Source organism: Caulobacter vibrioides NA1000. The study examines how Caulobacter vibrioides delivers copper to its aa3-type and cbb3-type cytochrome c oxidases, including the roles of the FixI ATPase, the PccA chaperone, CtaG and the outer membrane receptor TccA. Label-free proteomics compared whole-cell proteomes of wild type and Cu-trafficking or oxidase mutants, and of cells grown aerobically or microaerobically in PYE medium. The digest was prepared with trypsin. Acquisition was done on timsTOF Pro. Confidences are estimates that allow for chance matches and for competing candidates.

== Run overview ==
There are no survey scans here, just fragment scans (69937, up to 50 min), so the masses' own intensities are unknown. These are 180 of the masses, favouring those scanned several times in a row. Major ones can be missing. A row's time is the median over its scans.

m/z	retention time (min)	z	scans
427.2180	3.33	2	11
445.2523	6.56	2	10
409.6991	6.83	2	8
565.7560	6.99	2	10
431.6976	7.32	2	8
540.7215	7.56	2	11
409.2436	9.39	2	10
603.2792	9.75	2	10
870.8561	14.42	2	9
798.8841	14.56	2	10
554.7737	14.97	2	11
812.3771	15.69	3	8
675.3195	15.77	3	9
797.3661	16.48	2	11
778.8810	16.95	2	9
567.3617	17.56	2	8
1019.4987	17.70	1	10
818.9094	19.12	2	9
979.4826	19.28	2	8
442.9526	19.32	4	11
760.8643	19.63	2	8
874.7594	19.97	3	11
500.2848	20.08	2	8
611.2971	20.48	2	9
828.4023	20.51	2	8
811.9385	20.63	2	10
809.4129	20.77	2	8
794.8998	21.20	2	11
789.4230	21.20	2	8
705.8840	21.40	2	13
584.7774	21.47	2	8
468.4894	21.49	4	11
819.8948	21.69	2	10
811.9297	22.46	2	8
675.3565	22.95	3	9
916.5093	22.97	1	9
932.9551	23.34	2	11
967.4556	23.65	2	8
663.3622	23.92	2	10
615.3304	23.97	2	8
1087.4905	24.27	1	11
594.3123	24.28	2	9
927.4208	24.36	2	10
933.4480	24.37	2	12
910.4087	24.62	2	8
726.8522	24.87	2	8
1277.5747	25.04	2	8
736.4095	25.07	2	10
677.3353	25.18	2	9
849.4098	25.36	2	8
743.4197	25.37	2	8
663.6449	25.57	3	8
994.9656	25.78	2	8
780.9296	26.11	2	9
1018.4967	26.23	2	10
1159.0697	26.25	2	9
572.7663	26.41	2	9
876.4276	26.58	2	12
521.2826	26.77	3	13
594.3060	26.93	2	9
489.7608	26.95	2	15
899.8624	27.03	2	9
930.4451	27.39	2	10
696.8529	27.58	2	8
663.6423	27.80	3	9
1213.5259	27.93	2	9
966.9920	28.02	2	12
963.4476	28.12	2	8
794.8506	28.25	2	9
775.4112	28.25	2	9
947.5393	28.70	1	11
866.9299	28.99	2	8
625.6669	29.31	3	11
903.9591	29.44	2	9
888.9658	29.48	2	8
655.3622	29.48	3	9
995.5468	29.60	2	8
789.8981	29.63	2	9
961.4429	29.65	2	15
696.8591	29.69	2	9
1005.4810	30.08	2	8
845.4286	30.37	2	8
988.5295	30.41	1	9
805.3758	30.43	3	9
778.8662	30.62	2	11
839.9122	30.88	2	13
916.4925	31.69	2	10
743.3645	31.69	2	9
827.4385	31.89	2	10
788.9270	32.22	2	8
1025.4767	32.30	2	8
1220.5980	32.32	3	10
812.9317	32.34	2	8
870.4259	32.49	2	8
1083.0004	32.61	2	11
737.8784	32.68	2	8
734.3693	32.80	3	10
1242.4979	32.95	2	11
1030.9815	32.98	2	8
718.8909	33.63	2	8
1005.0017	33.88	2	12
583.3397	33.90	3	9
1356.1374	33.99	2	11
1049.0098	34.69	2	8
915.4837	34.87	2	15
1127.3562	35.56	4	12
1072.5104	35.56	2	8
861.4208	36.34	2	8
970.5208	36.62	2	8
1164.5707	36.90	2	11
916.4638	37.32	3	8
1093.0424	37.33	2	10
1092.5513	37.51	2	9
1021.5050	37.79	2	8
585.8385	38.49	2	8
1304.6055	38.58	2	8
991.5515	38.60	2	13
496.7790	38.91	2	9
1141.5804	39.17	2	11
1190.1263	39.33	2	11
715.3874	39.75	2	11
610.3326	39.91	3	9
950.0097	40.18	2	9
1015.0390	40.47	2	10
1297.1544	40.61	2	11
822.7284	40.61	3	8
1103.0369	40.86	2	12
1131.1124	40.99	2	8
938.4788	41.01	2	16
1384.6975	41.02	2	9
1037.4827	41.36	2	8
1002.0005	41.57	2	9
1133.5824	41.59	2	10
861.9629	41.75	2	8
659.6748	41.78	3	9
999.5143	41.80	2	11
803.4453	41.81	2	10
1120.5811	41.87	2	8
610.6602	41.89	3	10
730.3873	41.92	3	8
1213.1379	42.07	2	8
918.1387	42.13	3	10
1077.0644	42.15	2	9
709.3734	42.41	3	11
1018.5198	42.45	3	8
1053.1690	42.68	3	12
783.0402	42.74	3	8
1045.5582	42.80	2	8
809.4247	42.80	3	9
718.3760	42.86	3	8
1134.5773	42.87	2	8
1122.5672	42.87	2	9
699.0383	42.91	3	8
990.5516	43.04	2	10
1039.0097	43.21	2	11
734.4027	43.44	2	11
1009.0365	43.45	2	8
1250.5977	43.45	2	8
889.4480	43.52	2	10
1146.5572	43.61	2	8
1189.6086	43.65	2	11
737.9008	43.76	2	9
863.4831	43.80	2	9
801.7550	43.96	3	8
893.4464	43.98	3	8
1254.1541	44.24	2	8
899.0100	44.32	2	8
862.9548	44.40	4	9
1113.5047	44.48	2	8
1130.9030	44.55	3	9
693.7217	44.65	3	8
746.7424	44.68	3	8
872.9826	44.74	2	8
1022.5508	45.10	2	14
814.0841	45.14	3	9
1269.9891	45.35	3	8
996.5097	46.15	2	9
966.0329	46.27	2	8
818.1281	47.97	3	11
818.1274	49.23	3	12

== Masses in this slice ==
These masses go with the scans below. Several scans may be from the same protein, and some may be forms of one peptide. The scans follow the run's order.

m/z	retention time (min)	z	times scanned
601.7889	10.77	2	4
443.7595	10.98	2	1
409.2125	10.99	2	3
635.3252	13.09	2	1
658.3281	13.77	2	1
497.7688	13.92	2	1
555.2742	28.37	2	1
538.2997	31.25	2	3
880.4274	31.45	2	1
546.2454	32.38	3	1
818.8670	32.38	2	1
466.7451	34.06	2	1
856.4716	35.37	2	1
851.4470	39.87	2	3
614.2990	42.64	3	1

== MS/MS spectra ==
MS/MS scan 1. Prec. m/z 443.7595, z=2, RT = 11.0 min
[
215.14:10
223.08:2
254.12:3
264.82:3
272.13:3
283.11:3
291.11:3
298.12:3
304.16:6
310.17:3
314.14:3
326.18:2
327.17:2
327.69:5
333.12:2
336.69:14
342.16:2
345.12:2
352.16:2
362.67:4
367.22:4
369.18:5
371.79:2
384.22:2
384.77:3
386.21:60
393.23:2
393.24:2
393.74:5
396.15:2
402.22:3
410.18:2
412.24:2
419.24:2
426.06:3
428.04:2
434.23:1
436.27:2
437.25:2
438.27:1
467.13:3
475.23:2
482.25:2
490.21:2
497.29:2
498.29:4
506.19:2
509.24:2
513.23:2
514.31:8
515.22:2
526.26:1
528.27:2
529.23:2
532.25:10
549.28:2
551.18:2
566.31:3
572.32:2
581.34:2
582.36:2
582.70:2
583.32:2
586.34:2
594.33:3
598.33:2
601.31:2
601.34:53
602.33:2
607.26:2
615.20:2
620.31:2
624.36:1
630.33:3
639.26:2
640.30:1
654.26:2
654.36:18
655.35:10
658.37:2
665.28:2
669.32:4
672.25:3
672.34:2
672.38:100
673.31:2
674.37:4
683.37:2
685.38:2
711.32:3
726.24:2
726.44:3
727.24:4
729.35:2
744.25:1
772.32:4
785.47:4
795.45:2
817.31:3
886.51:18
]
Peptide: TLASKPNR (99%)
From: Acylamino-acid-releasing enzyme (CCNA_03839, A0A0H3CEH6)
Matched peaks:
- b2, 215.14
- y2-NH3, 272.13
- y6-H2O++, 327.69
- y6++, 336.69
- y3-NH3, 369.18
- y7-H2O++, 384.22
- y3, 386.21
- y7++, 393.23
- y4-NH3, 497.29
- y4, 514.31
- y5, 601.34
- y6-H2O, 654.36
- y6-NH3, 655.35
- y6, 672.38
- y7, 785.47
- prec, 886.51

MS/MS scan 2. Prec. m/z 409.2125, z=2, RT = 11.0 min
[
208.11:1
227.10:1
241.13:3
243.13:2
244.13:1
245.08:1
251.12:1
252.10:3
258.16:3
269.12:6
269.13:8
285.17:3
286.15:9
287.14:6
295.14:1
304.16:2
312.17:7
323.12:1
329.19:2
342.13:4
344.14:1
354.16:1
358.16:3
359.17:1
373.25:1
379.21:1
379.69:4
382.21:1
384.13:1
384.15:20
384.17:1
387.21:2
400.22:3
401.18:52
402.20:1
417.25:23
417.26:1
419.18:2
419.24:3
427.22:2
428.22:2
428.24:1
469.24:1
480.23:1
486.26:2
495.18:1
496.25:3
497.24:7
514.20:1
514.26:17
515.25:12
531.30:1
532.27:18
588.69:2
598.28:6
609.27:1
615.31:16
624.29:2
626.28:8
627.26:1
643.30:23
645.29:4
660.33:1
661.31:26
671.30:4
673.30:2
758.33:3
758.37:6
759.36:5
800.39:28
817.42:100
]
Peptide: ISMS(-h2o)LER (65%)
From: Phosphate-specific transport system accessory protein PhoU homolog (phoU, B8GYG5), if the peptide is right
Matched peaks:
- y2-H2O, 286.15
- y2-NH3, 287.14
- y2, 304.16
- prec-H2O++, 400.22
- b4, 401.18
- y3, 417.25
- y4-NH3, 469.24
- y4, 486.26
- b5-H2O, 496.25
- b5, 514.26
- a6, 615.31
- b6, 643.30
- prec, 817.42

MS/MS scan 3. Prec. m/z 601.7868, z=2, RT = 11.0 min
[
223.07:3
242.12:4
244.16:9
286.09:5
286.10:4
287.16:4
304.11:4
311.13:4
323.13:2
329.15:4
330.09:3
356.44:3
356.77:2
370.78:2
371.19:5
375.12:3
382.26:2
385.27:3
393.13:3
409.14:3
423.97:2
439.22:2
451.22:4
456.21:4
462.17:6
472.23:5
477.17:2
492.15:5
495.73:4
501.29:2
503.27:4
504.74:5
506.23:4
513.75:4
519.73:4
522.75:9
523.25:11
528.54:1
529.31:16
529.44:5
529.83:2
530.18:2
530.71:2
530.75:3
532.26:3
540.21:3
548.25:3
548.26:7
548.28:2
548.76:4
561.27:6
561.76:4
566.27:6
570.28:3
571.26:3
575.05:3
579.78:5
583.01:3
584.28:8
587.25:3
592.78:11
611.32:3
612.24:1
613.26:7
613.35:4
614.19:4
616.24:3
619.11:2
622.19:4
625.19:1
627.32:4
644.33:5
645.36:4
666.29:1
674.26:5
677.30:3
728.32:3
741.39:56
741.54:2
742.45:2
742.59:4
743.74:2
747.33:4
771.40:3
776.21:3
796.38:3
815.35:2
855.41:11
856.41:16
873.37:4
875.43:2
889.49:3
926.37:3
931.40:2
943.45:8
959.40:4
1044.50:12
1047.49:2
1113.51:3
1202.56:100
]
Peptide: ASTSDPDERPK (99%)
From: Acylamino-acid-releasing enzyme (CCNA_03839, A0A0H3CEH6)
Matched peaks:
- b3-H2O, 242.12
- y2, 244.16
- TSD-H2O internal, 286.10
- TSD internal, 304.11
- b4-H2O, 329.15
- y6++, 371.19
- y8++, 472.23
- y9-H2O++, 513.75
- b10-H2O++, 519.73
- y9++, 522.75
- y9++ isotope, 523.25
- y4, 529.31
- y10++, 566.27
- prec-H2O++, 592.78
- y5, 644.33
- b7, 674.26
- y6, 741.39
- y7, 856.41
- y8, 943.45
- b9, 959.40
- y9, 1044.50
- y10-H2O, 1113.51
- prec, 1202.56

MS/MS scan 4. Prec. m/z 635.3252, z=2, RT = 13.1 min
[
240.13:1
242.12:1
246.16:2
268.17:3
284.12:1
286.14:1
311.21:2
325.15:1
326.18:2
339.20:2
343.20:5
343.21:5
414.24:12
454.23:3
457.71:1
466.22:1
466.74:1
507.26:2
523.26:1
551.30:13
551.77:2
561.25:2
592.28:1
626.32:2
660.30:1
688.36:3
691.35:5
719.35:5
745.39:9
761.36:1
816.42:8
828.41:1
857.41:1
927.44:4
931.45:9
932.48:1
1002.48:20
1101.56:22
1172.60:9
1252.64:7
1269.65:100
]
Peptide: PAVADAGHHAPAR (99%)
From: Chemoreceptor McpA (mcpA, Q00986)
Matched peaks:
- APA internal, 240.13
- y2, 246.16
- b3, 268.17
- a4, 311.21
- y3-NH3, 326.18
- b4, 339.20
- y3, 343.21
- y4, 414.24
- b5, 454.23
- y9-NH3++, 457.71
- y9++, 466.22
- b6-H2O, 507.26
- y5, 551.30
- prec-H2O++, 626.32
- y6, 688.36
- b8, 719.35
- y7, 745.39
- y8, 816.42
- b10, 927.44
- y9, 931.45
- y10, 1002.48
- y11, 1101.56
- y12, 1172.60
- prec, 1269.65

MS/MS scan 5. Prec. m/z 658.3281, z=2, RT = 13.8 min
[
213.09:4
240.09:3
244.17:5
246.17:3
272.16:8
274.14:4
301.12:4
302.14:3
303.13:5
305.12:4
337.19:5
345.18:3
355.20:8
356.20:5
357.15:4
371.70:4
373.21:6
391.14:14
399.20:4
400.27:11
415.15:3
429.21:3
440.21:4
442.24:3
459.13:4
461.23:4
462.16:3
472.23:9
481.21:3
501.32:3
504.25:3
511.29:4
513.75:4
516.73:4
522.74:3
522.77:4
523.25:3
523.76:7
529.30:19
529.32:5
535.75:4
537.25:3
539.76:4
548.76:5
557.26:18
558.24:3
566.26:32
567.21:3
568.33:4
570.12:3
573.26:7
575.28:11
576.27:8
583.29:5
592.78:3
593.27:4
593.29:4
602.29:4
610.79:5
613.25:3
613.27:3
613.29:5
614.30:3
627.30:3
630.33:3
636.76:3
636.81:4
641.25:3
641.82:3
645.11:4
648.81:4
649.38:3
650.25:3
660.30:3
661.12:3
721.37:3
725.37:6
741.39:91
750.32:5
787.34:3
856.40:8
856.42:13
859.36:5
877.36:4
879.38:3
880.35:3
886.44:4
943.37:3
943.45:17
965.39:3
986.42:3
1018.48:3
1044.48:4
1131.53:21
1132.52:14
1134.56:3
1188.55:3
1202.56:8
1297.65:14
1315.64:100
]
Relative to scan 3, the neutral mass is about 113.08 Da heavier. Recurring here: that scan's y2, y4, y6, y7, y8, y8++, y9 and y10++. Moved by the same mass: that scan's b7 to 787.34 (b8 here).
Peptide: LASTSDPDERPK (99%)
From: Acylamino-acid-releasing enzyme (CCNA_03839, A0A0H3CEH6)
Matched peaks:
- DP internal, 213.09
- y2, 244.17
- b3, 272.16
- b4-H2O, 355.20
- b4, 373.21
- STSD internal, 391.14
- y3, 400.27
- SDPD internal, 415.15
- b5-H2O, 442.24
- y8++, 472.23
- y4-H2O, 511.29
- y9-H2O++, 513.75
- y4, 529.30
- b6-H2O, 557.26
- y10++, 566.26
- b6, 575.28
- b11-H2O++, 576.27
- y11-H2O++, 592.78
- y11-NH3++, 593.27
- y5-NH3, 627.30
- y6, 741.39
- b8, 787.34
- y7, 856.42
- y8, 943.45
- y9, 1044.48
- y10, 1131.53
- y11, 1202.56
- prec, 1315.64

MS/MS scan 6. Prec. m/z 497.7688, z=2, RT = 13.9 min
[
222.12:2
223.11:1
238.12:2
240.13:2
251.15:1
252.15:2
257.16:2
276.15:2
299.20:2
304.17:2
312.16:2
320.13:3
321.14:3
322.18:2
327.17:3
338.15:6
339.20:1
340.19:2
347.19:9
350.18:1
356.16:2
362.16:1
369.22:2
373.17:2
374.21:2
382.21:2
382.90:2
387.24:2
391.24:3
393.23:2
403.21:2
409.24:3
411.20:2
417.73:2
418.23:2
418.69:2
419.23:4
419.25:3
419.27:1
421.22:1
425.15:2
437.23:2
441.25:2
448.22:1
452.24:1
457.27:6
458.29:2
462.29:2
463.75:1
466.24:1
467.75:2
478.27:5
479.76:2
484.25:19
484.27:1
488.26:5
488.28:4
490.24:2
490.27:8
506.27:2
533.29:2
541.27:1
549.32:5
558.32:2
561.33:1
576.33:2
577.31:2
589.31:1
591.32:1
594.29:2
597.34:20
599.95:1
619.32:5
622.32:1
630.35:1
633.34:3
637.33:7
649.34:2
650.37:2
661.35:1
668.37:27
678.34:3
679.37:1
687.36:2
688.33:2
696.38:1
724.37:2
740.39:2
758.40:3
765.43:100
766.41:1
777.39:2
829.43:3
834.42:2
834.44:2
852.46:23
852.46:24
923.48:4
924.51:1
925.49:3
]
Peptide: AASPALHAEK (99%)
From: Acylamino-acid-releasing enzyme (CCNA_03839, A0A0H3CEH6)
Matched peaks:
- LH internal, 251.15
- y2, 276.15
- HAE-H2O internal, 320.13
- b4, 327.17
- HAE internal, 338.15
- y3, 347.19
- y7-H2O++, 374.21
- ALHA internal, 393.23
- y8-H2O++, 417.73
- y4-H2O, 466.24
- y4, 484.25
- PALHA internal, 490.27
- y5, 597.34
- b7-H2O, 630.35
- y6-H2O, 650.37
- y6, 668.37
- y7, 765.43
- y8-H2O, 834.44
- y8, 852.46
- y9, 923.48

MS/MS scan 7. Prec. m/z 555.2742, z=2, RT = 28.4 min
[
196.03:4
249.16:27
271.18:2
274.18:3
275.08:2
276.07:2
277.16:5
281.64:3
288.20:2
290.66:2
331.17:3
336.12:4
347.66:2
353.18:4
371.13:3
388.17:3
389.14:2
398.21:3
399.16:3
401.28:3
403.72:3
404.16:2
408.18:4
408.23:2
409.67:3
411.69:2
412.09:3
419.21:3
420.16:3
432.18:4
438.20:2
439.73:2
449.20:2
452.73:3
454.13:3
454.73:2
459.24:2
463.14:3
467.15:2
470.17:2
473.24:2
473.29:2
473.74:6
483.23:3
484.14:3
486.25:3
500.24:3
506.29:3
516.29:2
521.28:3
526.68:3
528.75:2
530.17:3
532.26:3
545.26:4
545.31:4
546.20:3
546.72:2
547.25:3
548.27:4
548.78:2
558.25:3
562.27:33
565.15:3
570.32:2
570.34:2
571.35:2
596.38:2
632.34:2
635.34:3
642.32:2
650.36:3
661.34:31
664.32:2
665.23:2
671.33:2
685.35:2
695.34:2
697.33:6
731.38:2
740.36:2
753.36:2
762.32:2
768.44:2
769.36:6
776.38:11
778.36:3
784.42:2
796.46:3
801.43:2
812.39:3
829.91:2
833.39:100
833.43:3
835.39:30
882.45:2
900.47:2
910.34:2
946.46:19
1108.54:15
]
Peptide: YLGDVC(cam)NIR (99%)
From: Acylamino-acid-releasing enzyme (CCNA_03839, A0A0H3CEH6)
Matched peaks:
- a2, 249.16
- y2-NH3, 271.18
- C(cam)N internal, 275.08
- b2, 277.16
- y4++, 281.64
- y2, 288.20
- y5++, 331.17
- b4, 449.20
- y8++, 473.74
- y4-NH3, 545.26
- b5, 548.27
- y4, 562.27
- y5, 661.34
- y6, 776.38
- y7, 833.39
- y8, 946.46

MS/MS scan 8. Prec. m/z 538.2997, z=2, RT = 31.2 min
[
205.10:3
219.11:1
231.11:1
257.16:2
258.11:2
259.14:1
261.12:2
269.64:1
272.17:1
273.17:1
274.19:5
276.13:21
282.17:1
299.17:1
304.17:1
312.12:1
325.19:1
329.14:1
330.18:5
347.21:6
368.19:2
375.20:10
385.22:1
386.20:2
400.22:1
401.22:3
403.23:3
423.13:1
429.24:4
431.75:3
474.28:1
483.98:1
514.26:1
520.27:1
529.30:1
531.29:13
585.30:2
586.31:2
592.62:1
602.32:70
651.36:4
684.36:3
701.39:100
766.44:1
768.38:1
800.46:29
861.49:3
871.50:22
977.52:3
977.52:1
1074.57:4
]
Peptide: GFAVVAQEVR (99%)
From: Chemoreceptor McpA (mcpA, Q00986)
Matched peaks:
- b2, 205.10
- FA internal, 219.11
- y2-NH3, 257.16
- QE internal, 258.11
- y2, 274.19
- b3, 276.13
- VAQ internal, 299.17
- AQE internal, 329.14
- a4, 347.21
- b4, 375.20
- y3-H2O, 385.22
- y3-NH3, 386.20
- y3, 403.23
- y4-NH3, 514.26
- y4, 531.29
- y5-NH3, 585.30
- y5, 602.32
- y6-NH3, 684.36
- y6, 701.39
- y7, 800.46
- y8, 871.50

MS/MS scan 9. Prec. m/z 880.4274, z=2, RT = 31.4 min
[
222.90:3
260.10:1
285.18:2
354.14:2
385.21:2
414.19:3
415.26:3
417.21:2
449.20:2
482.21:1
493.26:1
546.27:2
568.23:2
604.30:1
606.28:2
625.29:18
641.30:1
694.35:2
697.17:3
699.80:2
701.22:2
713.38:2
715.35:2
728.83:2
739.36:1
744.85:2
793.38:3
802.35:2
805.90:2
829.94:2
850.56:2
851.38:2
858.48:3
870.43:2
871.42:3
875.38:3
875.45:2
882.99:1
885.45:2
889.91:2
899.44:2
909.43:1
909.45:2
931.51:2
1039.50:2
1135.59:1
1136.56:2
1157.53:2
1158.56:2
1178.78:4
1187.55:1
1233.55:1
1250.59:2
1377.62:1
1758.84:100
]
Peptide: GTITHDPEAVVAAYC(cam)R (55%); or GTLTHDPEAVVAAYC(cam)R (35%)
These differ only by I and L, which have the same mass.
From: Glutaminase (glsA, B8GYE8)
Matched peaks for the first candidate:
- b6, 625.29
- y6, 739.36
- y13++, 744.85
- b15++, 793.38
- b8, 851.38
- prec-H2O++, 871.42
- y8, 909.45
- y11-NH3, 1233.55
- y11, 1250.59

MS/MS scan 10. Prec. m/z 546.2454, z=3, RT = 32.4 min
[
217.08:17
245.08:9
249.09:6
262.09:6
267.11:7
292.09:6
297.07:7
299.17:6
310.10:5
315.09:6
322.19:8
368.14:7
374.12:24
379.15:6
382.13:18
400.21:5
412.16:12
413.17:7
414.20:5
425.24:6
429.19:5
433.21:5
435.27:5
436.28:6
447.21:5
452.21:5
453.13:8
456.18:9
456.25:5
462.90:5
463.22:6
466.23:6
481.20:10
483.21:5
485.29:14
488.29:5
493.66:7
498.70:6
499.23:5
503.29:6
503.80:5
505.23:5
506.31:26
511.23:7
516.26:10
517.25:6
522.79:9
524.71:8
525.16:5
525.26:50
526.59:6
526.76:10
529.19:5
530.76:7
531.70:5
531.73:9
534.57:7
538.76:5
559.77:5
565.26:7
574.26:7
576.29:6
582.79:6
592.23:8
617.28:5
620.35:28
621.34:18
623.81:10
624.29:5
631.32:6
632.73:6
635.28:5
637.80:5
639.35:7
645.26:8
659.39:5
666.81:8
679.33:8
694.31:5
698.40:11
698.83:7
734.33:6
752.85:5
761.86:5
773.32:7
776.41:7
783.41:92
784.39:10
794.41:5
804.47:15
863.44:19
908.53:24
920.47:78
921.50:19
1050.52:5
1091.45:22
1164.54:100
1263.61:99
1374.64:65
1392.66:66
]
Peptide: DEEVDEHYNAIFR (99%)
From: Phosphate-specific transport system accessory protein PhoU homolog (phoU, B8GYG5)
Matched peaks:
- a2, 217.08
- b2, 245.08
- EH internal, 267.11
- NAI internal, 299.17
- y2, 322.19
- b3, 374.12
- DEH internal, 382.13
- y3, 435.27
- VDEH internal, 481.20
- y4-H2O, 488.29
- y4, 506.31
- y8-H2O++, 516.26
- y8++, 525.26
- y9-NH3++, 574.26
- y5, 620.35
- y12-NH3++, 752.85
- y6, 783.41
- y7, 920.47
- y9, 1164.54
- y10, 1263.61
- y11-H2O, 1374.64
- y11, 1392.66

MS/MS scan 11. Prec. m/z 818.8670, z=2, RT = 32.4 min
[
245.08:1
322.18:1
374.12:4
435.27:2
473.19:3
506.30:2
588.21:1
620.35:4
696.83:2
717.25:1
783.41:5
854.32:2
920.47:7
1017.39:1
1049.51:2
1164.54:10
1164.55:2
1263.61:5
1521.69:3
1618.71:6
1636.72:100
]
The same neutral mass as scan 10, at another charge and at about the same time. Shared peaks include that scan's y2, y3, y4, y5, y6, y7, y9 and y10.
Peptide: DEEVDEHYNAIFR (99%)
From: Phosphate-specific transport system accessory protein PhoU homolog (phoU, B8GYG5)
Matched peaks:
- b2, 245.08
- y2, 322.18
- b3, 374.12
- y3, 435.27
- b4, 473.19
- y4, 506.30
- b5, 588.21
- y5, 620.35
- y11++, 696.83
- b6, 717.25
- y6, 783.41
- b7, 854.32
- y7, 920.47
- b8, 1017.39
- y8, 1049.51
- y9, 1164.54
- y10, 1263.61
- y12, 1521.69
- prec, 1636.72

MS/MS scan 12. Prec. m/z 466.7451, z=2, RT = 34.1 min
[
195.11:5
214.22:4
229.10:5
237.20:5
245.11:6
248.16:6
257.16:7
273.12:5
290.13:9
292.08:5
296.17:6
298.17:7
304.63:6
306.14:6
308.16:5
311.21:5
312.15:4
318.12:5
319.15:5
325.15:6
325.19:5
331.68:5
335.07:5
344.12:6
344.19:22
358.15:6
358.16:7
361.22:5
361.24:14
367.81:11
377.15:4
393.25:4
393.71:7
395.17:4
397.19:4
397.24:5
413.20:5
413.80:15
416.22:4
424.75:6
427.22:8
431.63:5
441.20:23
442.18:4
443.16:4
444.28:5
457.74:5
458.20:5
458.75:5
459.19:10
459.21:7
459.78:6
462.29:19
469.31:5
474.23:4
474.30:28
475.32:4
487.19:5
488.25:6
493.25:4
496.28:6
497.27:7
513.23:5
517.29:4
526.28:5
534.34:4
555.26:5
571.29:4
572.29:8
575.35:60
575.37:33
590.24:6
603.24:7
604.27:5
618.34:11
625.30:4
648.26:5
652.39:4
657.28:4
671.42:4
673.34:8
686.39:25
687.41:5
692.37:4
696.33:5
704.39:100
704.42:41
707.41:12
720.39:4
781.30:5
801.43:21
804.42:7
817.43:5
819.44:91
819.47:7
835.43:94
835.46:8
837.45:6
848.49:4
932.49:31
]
Peptide: PMETLSVR (98%)
From: Acylamino-acid-releasing enzyme (CCNA_03839, A0A0H3CEH6)
Matched peaks:
- y2-NH3, 257.16
- y3-NH3, 344.19
- b3, 358.15
- y3, 361.22
- prec-H2O++, 457.74
- b4, 459.19
- y4, 474.30
- b5, 572.29
- y5, 575.35
- y6-H2O, 686.39
- y6, 704.39
- y7-H2O, 817.43
- y7, 835.43
- prec, 932.49

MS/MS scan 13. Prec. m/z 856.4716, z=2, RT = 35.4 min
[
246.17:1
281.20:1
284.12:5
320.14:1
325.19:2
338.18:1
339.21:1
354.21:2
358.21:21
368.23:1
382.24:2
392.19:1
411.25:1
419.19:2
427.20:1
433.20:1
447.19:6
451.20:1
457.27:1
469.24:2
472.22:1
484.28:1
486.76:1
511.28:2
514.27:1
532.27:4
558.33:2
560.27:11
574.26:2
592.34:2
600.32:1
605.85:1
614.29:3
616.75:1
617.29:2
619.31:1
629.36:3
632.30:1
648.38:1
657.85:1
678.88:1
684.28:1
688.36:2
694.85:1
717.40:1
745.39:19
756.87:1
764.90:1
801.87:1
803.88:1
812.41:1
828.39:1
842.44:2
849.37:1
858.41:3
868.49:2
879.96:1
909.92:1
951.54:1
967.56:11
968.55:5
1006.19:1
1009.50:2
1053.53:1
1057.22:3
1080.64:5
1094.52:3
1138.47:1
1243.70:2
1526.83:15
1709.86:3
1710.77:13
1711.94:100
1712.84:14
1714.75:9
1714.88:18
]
Peptide: GKPADYIPQLATVPGGK (99%)
From: Glutaminase (glsA, B8GYE8)
Matched peaks:
- PAD internal, 284.12
- b4, 354.21
- y4, 358.21
- PADY internal, 447.19
- y5, 457.27
- b5, 469.24
- y10++, 484.28
- y6, 558.33
- PADYI internal, 560.27
- b6-H2O, 614.29
- y7, 629.36
- b6, 632.30
- b14-H2O++, 717.40
- b7, 745.39
- b8, 842.44
- y10, 967.56
- y11, 1080.64
- y12, 1243.70
- y15, 1526.83
- prec, 1711.94

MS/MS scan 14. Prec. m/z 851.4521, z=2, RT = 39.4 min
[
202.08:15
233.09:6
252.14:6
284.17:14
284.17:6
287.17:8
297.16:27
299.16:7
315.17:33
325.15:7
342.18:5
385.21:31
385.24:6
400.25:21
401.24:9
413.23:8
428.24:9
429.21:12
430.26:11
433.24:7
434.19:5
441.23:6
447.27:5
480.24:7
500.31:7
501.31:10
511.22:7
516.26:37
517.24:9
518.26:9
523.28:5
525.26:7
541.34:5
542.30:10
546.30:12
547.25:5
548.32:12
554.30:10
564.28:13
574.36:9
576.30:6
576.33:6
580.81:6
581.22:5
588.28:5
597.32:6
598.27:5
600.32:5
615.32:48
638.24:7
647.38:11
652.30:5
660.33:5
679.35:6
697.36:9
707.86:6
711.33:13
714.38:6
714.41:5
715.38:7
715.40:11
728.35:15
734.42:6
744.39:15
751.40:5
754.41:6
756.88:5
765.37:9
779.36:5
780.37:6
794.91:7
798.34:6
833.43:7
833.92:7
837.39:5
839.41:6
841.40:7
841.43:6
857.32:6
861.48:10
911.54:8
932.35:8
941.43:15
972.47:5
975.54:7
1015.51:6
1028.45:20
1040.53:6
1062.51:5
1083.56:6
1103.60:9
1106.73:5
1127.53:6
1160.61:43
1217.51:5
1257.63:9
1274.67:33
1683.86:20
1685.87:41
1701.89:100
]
Peptide: ISNINGELFVVMTHK (99%)
From: Chemoreceptor McpA (mcpA, Q00986)
Matched peaks:
- y2, 284.17
- a3, 287.17
- b3-H2O, 297.16
- b3, 315.17
- a4, 400.25
- b4, 428.24
- SNIN internal, 429.21
- y4, 516.26
- b5-NH3, 525.26
- b5, 542.30
- y10++, 580.81
- y5-H2O, 597.32
- y5, 615.32
- y6-NH3, 697.36
- b7-NH3, 711.33
- y6, 714.41
- b7, 728.35
- y13++, 751.40
- y14++, 794.91
- b8, 841.43
- y7, 861.48
- y9, 1103.60
- y10, 1160.61
- y11-NH3, 1257.63
- y11, 1274.67
- prec, 1701.89

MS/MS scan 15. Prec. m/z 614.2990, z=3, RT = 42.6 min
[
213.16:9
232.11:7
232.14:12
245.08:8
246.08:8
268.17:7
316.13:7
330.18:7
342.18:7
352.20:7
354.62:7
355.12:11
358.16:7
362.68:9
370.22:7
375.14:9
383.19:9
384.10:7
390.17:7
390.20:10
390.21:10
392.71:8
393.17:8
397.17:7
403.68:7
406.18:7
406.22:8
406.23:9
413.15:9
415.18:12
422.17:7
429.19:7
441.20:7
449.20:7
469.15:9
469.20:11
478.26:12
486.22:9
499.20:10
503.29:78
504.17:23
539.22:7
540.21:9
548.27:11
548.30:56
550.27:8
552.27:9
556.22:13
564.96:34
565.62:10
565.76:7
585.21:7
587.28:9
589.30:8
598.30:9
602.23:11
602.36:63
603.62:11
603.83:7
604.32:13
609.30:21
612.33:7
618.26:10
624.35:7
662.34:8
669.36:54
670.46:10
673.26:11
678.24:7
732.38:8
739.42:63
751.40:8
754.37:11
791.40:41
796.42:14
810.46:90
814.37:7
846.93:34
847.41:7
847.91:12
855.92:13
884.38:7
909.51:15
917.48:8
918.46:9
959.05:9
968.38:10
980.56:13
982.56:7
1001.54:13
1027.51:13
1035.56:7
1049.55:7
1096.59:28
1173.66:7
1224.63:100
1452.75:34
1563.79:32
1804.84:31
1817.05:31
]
Peptide: MQEDLEDAVAHVLASGR (99%)
From: Acylamino-acid-releasing enzyme (CCNA_03839, A0A0H3CEH6)
Matched peaks:
- VL internal, 213.16
- a2, 232.11
- y2, 232.14
- ED internal, 245.08
- y7++, 370.22
- y4, 390.21
- EDAV internal, 415.18
- QEDL internal, 486.22
- y5, 503.29
- b4, 504.17
- y11++, 548.30
- y6, 602.36
- y13++, 669.36
- y7, 739.42
- y15++, 791.40
- y8, 810.46
- y10, 980.56
- y12, 1224.63
- y14, 1452.75
- y15-H2O, 1563.79

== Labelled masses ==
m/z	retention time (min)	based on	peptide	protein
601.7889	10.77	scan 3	ASTSDPDERPK	Acylamino-acid-releasing enzyme (A0A0H3CEH6)
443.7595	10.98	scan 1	TLASKPNR	Acylamino-acid-releasing enzyme (A0A0H3CEH6)
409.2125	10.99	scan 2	ISMS(-h2o)LER (uncertain)	phoU, if the peptide is right
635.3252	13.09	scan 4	PAVADAGHHAPAR	mcpA
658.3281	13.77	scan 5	LASTSDPDERPK	Acylamino-acid-releasing enzyme (A0A0H3CEH6)
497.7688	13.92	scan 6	AASPALHAEK	Acylamino-acid-releasing enzyme (A0A0H3CEH6)
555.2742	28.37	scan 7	YLGDVC(cam)NIR	Acylamino-acid-releasing enzyme (A0A0H3CEH6)
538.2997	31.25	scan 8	GFAVVAQEVR	mcpA
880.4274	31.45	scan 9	GTITHDPEAVVAAYC(cam)R (I or L uncertain)	glsA
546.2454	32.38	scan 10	DEEVDEHYNAIFR	phoU
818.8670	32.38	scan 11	DEEVDEHYNAIFR	phoU
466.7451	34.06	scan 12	PMETLSVR	Acylamino-acid-releasing enzyme (A0A0H3CEH6)
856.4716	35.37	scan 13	GKPADYIPQLATVPGGK	glsA
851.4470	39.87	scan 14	ISNINGELFVVMTHK	mcpA
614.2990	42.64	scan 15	MQEDLEDAVAHVLASGR	Acylamino-acid-releasing enzyme (A0A0H3CEH6)

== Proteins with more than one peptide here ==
- Scans 1, 3, 5, 6, 7, 12 and 15: 7 peptides of Acylamino-acid-releasing enzyme (CCNA_03839, A0A0H3CEH6). These scans cover residues 122-133, 301-308, 350-358, 409-416, 495-511 and 589-598 of its 667 residues.
- Scans 4, 8 and 14: 3 peptides of Chemoreceptor McpA (mcpA, Q00986). These scans cover residues 65-79, 476-485 and 608-620 of its 657 residues.
- Scans 9 and 13: 2 peptides of Glutaminase (glsA, B8GYE8). These scans cover residues 24-40 and 177-192 of its 306 residues.